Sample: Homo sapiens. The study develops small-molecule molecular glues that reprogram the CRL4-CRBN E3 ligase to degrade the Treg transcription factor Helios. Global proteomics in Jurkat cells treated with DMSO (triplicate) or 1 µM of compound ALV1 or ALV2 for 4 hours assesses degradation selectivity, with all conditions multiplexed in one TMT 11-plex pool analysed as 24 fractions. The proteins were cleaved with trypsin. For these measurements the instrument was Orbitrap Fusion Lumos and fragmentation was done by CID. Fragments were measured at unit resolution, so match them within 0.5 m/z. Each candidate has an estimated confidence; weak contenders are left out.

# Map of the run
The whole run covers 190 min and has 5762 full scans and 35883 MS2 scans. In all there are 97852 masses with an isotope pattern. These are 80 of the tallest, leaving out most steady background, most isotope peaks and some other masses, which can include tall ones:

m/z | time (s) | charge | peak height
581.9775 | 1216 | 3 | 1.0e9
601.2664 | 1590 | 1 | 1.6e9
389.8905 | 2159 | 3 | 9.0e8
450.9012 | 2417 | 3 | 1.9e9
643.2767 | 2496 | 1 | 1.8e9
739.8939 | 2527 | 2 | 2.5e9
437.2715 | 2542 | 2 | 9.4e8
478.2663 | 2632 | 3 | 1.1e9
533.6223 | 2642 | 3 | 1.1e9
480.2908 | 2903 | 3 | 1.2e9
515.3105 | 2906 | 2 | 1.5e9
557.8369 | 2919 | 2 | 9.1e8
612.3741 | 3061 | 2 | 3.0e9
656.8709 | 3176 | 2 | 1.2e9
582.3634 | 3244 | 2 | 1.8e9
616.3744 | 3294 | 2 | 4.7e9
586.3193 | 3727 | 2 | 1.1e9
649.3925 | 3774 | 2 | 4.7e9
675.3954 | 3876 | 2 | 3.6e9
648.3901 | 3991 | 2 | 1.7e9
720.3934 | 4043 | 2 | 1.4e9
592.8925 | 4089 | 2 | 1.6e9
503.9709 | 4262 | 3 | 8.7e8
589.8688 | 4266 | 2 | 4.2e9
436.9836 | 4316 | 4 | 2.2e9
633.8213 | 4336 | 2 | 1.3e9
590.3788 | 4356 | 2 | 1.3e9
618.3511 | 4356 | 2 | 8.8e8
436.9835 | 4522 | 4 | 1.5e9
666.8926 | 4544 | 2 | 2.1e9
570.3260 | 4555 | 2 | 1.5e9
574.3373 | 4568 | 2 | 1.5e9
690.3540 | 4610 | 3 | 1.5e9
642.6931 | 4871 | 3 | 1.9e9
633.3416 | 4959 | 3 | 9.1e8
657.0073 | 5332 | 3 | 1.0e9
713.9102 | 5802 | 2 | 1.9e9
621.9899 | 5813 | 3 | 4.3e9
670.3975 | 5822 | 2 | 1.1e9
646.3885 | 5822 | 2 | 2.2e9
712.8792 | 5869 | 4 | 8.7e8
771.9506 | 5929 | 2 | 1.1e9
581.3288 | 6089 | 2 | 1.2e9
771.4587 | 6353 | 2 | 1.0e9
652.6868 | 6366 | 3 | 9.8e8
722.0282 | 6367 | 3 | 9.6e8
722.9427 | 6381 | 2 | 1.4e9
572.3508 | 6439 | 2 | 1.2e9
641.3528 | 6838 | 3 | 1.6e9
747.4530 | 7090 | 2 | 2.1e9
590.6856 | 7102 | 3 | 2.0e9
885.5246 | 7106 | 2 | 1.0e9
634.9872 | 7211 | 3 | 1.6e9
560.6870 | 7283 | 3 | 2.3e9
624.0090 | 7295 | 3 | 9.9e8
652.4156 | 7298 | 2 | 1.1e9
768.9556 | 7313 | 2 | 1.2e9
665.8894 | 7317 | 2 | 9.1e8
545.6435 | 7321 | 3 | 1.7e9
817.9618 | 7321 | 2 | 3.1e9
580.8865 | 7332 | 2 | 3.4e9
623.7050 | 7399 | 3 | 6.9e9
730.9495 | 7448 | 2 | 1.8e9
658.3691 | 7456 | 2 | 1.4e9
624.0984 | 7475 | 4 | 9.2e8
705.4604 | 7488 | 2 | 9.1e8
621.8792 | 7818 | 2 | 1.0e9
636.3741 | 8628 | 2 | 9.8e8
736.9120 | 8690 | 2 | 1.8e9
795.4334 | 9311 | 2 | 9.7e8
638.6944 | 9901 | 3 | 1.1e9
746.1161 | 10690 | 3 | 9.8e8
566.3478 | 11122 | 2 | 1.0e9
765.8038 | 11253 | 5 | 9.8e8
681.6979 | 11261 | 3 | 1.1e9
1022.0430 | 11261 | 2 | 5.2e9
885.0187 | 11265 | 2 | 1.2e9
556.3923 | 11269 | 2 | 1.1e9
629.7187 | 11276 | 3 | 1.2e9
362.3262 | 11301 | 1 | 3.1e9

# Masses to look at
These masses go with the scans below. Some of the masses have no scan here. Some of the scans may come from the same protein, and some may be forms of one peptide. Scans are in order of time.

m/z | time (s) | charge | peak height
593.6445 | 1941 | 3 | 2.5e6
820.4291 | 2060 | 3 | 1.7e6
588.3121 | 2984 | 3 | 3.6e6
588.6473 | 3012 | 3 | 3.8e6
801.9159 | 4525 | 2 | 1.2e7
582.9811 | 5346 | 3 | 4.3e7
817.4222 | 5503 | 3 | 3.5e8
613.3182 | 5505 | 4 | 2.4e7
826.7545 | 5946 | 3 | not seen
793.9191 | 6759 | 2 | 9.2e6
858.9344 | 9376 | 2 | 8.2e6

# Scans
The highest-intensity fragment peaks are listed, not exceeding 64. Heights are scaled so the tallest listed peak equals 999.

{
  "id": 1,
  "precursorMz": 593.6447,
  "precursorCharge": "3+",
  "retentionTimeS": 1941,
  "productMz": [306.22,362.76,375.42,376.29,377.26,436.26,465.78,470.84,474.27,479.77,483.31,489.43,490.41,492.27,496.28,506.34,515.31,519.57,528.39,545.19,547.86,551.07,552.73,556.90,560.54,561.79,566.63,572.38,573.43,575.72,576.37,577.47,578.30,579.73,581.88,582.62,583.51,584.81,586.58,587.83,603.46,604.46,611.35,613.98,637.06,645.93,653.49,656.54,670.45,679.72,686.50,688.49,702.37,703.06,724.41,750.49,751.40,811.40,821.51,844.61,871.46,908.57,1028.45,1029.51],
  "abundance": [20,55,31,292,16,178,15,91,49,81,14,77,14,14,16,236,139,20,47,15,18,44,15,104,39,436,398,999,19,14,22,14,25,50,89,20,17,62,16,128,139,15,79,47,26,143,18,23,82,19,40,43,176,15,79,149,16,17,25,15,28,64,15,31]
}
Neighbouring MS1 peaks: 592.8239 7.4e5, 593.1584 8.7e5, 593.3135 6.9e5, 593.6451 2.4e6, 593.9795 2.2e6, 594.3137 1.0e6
Interpretation: (tmt)-EDHLM(ox)SAM(ox)NIK(tmt)
Reliability: firm
Explained peaks:
y1: 376.29
b7-18^2+: 506.34
b5^2+ or y9^3+: 436.26
y4: 750.49
b9^2+: 645.93
b7^2+: 515.31
y3: 603.46
precursor-18^3+: 587.83
b6-18^2+: 470.84
b6^2+: 479.77
b4: 724.41
b3: 611.35
y2: 489.43
y6: 908.57
y8^2+: 584.81
b4^2+: 362.76
b2: 474.27
y7^2+: 528.39
b7: 1029.51
b5: 871.46
y5: 821.51
y4 M+1: 751.40
y1 M+1: 377.26
y3 M+1: 604.46
y2 M+1: 490.41

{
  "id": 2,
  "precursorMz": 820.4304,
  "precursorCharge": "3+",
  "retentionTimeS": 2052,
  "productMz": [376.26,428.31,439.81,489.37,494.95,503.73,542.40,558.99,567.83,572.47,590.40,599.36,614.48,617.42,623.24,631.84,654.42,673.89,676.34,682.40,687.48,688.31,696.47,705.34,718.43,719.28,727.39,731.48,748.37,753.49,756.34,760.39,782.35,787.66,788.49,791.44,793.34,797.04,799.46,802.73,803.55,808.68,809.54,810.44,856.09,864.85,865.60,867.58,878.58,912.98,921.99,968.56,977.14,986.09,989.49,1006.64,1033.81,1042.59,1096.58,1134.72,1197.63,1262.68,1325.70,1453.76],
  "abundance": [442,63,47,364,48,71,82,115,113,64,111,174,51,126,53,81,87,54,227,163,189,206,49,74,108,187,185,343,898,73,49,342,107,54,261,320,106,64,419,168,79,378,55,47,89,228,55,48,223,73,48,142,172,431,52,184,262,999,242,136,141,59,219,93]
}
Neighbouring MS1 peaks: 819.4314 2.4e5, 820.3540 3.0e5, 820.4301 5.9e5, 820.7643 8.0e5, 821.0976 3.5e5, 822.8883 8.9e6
Interpretation: (tmt)-PTGGPGGGGTQTQQQM(ox)NQLK(tmt)
Reliability: firm
Explained peaks:
b19^2+: 1042.59
y1: 376.26
b18^2+: 986.09
y2: 489.37
y4: 731.48
b15^2+: 791.44
b19-18^2+: 1033.81
b11: 1096.58
b16^2+: 864.85
y5: 878.58
b13: 1325.70
b14^2+: 727.39
y6: 1006.64
b12^2+ or y3-18: 599.36
b18-18^2+: 977.14
y9^2+: 682.40
b10: 968.56
b12: 1197.63
y7: 1134.72
y3: 617.42
y7^2+: 567.83
b12-18^2+: 590.40
b14-18^2+: 718.43
b14: 1453.76
b16-18^2+: 856.09
b13-18^2+: 654.42
b4: 542.40
y8^2+: 631.84
b17-18^2+: 912.98
b7: 753.49
y6^2+: 503.73
y11^2+: 797.04
b2: 428.31
y8: 1262.68
y6-17: 989.49
b6: 696.47
b17^2+: 921.99
b9: 867.58
y5^2+: 439.81

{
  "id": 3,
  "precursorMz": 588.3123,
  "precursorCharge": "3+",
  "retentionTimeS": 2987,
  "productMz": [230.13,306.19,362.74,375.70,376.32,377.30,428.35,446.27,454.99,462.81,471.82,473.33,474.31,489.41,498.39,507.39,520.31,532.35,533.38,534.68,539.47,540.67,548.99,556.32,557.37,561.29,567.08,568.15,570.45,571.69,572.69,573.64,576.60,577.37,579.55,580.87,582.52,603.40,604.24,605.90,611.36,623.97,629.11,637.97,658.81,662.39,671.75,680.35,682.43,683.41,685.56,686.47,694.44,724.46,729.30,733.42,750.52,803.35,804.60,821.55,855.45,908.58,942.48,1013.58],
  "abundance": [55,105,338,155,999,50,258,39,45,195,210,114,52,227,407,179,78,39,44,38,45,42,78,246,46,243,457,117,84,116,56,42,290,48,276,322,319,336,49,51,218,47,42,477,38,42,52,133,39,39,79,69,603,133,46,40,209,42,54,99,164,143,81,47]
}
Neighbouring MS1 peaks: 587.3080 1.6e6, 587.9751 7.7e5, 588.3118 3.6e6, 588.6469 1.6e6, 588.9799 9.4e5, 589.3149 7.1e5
Relative to scan 1, the neutral mass is about 16.00 Da lighter. Shared peaks include scan 1's b4, b4^2+, y1, y2, y3, y4, y5 and y6. Moved by the same mass, divided by the ion's charge: scan 1's b5 to 855.45, b6^2+ to 471.82, b7 to 1013.58, b7^2+ to 507.39, b9^2+ to 637.97.
Interpretation: (tmt)-EDHLMSAM(ox)NIK(tmt)
Reliability: firm
Explained peaks:
y1: 376.32
b10^2+: 694.44
b9^2+: 637.97
b7-18^2+: 498.39
b4^2+: 362.74
y3: 603.40
b8^2+: 580.87
precursor-18^3+: 582.52
b5^2+: 428.35
y2: 489.41
b3: 611.36
b6^2+: 471.82
y4: 750.52
b6-18^2+: 462.81
b7^2+: 507.39
b5: 855.45
y4^2+: 375.70
y6: 908.58
b4: 724.46
b3^2+: 306.19
y5: 821.55
b6: 942.48
y7^2+: 520.31
y1 M+1: 377.30
y3 M+1: 604.24
b7: 1013.58
y6^2+: 454.99
y4-17: 733.42

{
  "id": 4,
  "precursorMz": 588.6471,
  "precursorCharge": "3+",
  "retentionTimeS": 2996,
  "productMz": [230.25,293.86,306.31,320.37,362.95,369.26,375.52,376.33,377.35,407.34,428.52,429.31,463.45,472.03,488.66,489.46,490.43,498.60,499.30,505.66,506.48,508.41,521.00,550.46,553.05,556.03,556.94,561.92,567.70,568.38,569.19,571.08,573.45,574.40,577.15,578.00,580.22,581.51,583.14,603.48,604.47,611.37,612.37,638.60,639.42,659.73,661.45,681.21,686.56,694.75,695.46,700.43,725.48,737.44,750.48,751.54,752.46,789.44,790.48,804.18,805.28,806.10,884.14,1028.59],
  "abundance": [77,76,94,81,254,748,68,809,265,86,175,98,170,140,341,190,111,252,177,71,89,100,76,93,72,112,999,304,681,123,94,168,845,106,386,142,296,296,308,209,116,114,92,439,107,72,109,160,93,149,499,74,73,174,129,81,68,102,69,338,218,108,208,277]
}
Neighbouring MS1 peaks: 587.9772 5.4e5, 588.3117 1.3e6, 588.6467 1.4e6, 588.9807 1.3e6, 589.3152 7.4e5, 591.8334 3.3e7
Interpretation: (tmt)-EDHLMSAM(ox)NIK(tmt) via the M+1 peak
Reliability: firm
Explained peaks:
y1: 376.33
y8^2+: 577.15
y1 M+1: 377.35
b4^2+: 362.95
y3: 603.48
b5^2+: 428.52
b6^2+: 472.03
y4: 750.48
b3: 611.37
b3^2+: 306.31
y4 M+1: 751.54

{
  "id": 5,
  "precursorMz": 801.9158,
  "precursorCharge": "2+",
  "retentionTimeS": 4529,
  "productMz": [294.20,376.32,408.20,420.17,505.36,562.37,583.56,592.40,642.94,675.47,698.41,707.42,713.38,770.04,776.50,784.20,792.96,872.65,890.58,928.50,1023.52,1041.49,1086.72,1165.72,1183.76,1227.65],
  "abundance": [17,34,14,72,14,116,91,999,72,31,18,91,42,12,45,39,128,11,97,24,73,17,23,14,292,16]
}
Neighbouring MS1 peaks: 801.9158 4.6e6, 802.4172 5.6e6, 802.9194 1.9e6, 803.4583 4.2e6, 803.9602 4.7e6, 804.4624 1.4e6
Interpretation: (ac)-M(ox)ETPPVNTIGEK(tmt)
Reliability: firm
Explained peaks:
y9^2+: 592.40
y9: 1183.76
precursor-18^2+: 792.96
y3: 562.37
y6: 890.58
y9-18^2+: 583.56
y11^2+: 707.42
b9-18: 1023.52
b3: 420.17
y10^2+: 642.94
y5: 776.50
b6: 713.38
y1: 376.32
y4: 675.47
b8: 928.50
y8: 1086.72
b9: 1041.49
b11: 1227.65
y2: 505.36
y9-18: 1165.72
y6-18: 872.65

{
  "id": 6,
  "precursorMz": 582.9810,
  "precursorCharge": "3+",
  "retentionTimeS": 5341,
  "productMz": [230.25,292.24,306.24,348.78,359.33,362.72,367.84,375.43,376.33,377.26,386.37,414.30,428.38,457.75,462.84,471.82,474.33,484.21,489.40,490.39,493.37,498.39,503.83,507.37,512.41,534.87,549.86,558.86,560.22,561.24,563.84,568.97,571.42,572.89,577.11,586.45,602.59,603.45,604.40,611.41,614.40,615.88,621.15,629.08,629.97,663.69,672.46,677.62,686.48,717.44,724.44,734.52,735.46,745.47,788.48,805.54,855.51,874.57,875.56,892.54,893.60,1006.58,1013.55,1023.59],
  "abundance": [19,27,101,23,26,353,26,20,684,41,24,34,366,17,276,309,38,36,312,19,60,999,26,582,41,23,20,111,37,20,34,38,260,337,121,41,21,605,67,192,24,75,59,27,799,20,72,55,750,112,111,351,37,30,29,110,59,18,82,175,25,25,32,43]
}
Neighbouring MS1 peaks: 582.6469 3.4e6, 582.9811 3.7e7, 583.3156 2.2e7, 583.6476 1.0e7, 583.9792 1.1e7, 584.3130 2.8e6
Against scan 3, this peptide measures about 15.99 Da lighter. Recurring here: scan 3's b5, b5^2+, b6^2+, b7, b7^2+, y1, y2 and y3. Shifted by that mass, divided by the ion's charge: that scan's b8^2+ to 572.89, b9^2+ to 629.97, b10^2+ to 686.48, y4 to 734.52, y4^2+ to 367.84.
Interpretation: (tmt)-EDHLMSAMNIK(tmt)
Reliability: firm
Explained peaks:
b7-18^2+: 498.39
b9^2+: 629.97
b10^2+: 686.48
y1: 376.33
y3: 603.45
b7^2+: 507.37
b5^2+: 428.38
b4^2+: 362.72
y4: 734.52
b8^2+: 572.89
y2: 489.40
b6^2+: 471.82
b6-18^2+: 462.84
b3: 611.41
y6: 892.54
precursor-18^3+: 577.11
y4-17: 717.44
b4: 724.44
y5: 805.54
b3^2+: 306.24
y6-17: 875.56
y3 M+1: 604.40
b5: 855.51
y7: 1023.59
y1 M+1: 377.26
y7^2+: 512.41
y3-17: 586.45
y8^2+: 568.97
b2: 474.33
y4 M+1: 735.46
b8-18^2+: 563.84
b7: 1013.55
y5-17: 788.48
y4^2+: 367.84
y6 M+1: 893.60
y7-17: 1006.58
y2 M+1: 490.39

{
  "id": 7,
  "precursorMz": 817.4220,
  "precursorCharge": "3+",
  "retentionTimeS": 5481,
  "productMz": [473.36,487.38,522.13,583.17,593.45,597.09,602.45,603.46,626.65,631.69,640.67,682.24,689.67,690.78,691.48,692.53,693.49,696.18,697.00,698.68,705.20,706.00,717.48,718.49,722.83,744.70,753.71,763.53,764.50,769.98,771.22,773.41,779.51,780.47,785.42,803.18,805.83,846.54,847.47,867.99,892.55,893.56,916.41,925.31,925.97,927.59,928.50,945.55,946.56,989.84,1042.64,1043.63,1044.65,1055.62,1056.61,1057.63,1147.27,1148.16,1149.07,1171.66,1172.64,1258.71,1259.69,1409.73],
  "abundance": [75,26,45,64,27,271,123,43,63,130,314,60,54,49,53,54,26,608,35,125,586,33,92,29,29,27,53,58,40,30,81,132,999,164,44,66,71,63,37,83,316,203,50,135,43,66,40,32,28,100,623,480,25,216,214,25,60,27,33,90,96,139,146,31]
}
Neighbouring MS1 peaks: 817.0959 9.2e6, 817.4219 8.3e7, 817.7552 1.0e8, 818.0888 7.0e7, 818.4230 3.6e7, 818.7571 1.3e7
Interpretation: (tmt)-SLYVAEYHSEPVEDEK(tmt)P
Reliability: firm
Explained peaks:
b16^3+: 779.51
y7: 1042.64
b10-18^2+: 696.18
b10^2+: 705.20
y7 M+1: 1043.63
b6: 892.55
b9^2+: 640.67
b8^2+: 597.09
b7: 1055.62
b6 M+1: 893.56
y9: 1258.71
b14^2+: 925.31
y10^2+: 698.68
y3: 602.45
b15^2+: 989.84
y4: 717.48
y8: 1171.66
y2: 473.36
b12^2+: 803.18
y6-18: 927.59
y5: 846.54
b5: 763.53
b4: 692.53
y3 M+1: 603.46
y5 M+1: 847.47
y6: 945.55
y4 M+1: 718.49
b3: 593.45
b4 M+1: 693.49

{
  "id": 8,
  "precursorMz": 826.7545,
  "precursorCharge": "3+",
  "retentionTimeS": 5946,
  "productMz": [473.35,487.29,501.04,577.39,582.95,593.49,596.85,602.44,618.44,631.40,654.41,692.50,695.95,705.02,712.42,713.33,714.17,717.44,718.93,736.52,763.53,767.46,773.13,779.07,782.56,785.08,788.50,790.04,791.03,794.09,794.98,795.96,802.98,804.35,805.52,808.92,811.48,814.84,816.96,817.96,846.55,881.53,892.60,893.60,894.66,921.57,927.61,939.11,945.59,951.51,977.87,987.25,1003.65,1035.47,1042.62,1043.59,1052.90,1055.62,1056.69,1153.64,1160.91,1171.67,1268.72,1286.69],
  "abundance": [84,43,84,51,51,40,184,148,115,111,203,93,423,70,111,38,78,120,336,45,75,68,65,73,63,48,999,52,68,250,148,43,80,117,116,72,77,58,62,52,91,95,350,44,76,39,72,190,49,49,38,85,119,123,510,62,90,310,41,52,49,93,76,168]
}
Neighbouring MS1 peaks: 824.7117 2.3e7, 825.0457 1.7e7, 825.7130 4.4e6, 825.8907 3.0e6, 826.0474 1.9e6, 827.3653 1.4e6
Against scan 7, the neutral mass is about 28.00 Da heavier. Shared peaks include scan 7's b8^2+, y2, y3, y4, y5, y6, y7 and y8. Shifted by that mass, divided by the ion's charge: that scan's b9^2+ to 654.41, b10^2+ to 718.93, b12^2+ to 816.96, b14^2+ to 939.11, b15^2+ to 1003.65.
Interpretation: (tmt)-SLYVAEYHS(fo)EPVEDEK(tmt)P
Reliability: good
Explained peaks:
b16^3+: 788.50
y7: 1042.62
b6: 892.60
b10^2+: 718.93
b7: 1055.62
y11^2+: 794.09
b9^2+: 654.41
b14^2+: 939.11
b8^2+: 596.85
y9: 1286.69
y3: 602.44
y4: 717.44
b15^2+: 1003.65
y10^2+: 712.42
b13^2+: 881.53
y8: 1171.67
b4: 692.50
y5: 846.55
y2: 473.35
y9-18: 1268.72
b5: 763.53
y6-18: 927.61
b11^2+: 767.46
y7 M+1: 1043.59
b12^2+: 816.96
y8-18: 1153.64
y6: 945.59
b6 M+1: 893.60
b7 M+1: 1056.69
b3: 593.49

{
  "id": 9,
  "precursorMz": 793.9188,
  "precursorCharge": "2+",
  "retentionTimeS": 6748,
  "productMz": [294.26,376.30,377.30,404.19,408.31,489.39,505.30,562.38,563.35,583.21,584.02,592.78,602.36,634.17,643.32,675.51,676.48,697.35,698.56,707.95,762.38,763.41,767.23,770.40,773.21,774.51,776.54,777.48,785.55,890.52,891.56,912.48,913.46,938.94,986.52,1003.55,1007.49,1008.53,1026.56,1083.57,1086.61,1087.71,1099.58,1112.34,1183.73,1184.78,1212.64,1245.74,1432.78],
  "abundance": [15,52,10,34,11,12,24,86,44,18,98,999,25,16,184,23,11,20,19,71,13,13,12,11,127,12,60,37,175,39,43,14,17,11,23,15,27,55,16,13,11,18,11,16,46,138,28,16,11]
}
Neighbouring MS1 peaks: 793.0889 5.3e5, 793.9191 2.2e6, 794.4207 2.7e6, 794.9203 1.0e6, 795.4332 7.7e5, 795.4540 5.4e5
Against scan 5, this peptide measures about 15.99 Da lighter. Shared peaks include that scan's y2, y3, y4, y5, y6, y9, y9^2+ and y10^2+. Moved by the same mass: scan 5's b3 to 404.19, b6 to 697.35, b8 to 912.48.
Interpretation: (ac)-METPPVNTIGEK(tmt)
Reliability: firm
Explained peaks:
y9^2+: 592.78
y10^2+: 643.32
y3: 562.38
y5: 776.54
b9-17: 1008.53
y1: 376.30
y9: 1183.73
y6: 890.52
y5 M+1: 777.48
b3: 404.19
b9-18: 1007.49
y2: 505.30
y4: 675.51
b6: 697.35
b8: 912.48
y4 M+1: 676.48
y1 M+1: 377.30

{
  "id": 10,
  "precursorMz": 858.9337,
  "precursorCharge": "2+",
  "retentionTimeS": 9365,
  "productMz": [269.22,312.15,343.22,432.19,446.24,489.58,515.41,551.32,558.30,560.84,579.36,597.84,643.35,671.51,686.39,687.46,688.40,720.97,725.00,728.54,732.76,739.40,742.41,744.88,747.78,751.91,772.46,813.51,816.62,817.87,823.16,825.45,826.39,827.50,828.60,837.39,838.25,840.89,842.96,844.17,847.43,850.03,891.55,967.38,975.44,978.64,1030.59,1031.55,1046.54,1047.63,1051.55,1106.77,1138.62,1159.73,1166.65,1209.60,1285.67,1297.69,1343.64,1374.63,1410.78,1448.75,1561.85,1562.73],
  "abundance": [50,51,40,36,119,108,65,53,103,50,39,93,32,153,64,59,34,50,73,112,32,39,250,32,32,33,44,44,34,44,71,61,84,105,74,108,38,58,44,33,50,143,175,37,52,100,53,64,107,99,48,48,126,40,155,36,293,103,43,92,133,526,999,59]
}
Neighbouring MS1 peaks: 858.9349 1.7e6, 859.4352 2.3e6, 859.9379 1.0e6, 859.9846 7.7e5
Interpretation: (tmt)-ISQLGYSC(cam)FYIH
Reliability: firm
Explained peaks:
b11: 1561.85
b10: 1448.75
b9: 1285.67
b6: 891.55
b4: 671.51
precursor-18^2+: 850.03
b8: 1138.62
b5: 728.54
y8: 1046.54
b3: 558.30
b7: 978.64
y11: 1374.63
y6: 826.39
b11 M+1: 1562.73
y2: 269.22
b1: 343.22
y5: 739.40
y4: 579.36
y3: 432.19

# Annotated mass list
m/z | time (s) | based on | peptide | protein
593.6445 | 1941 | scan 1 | (tmt)-EDHLM(ox)SAM(ox)NIK(tmt) | PHC2 (or a close relative)
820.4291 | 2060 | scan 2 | (tmt)-PTGGPGGGGTQTQQQM(ox)NQLK(tmt) | DDX6
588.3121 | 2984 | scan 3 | (tmt)-EDHLMSAM(ox)NIK(tmt) | PHC2 (or a close relative)
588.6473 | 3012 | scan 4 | (tmt)-EDHLMSAM(ox)NIK(tmt) via the M+1 peak | PHC2 (or a close relative)
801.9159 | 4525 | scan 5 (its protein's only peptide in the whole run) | (ac)-M(ox)ETPPVNTIGEK(tmt) | FKBPL (rests on one peptide)
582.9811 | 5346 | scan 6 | (tmt)-EDHLMSAMNIK(tmt) | PHC2 (or a close relative)
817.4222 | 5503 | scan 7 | (tmt)-SLYVAEYHSEPVEDEK(tmt)P | DDX6
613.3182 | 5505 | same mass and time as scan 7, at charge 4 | (tmt)-SLYVAEYHSEPVEDEK(tmt)P | DDX6
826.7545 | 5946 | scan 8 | (tmt)-SLYVAEYHS(fo)EPVEDEK(tmt)P | DDX6
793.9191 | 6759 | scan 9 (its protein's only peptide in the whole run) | (ac)-METPPVNTIGEK(tmt) | FKBPL (rests on one peptide)
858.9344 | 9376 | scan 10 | (tmt)-ISQLGYSC(cam)FYIH | DDX6

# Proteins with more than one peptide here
- Scans 2, 7, 8 and 10: 3 peptides of Probable ATP-dependent RNA helicase DDX6 (DDX6, P26196). These scans cover residues 27-46, 354-365 and 467-483 of its 483 residues.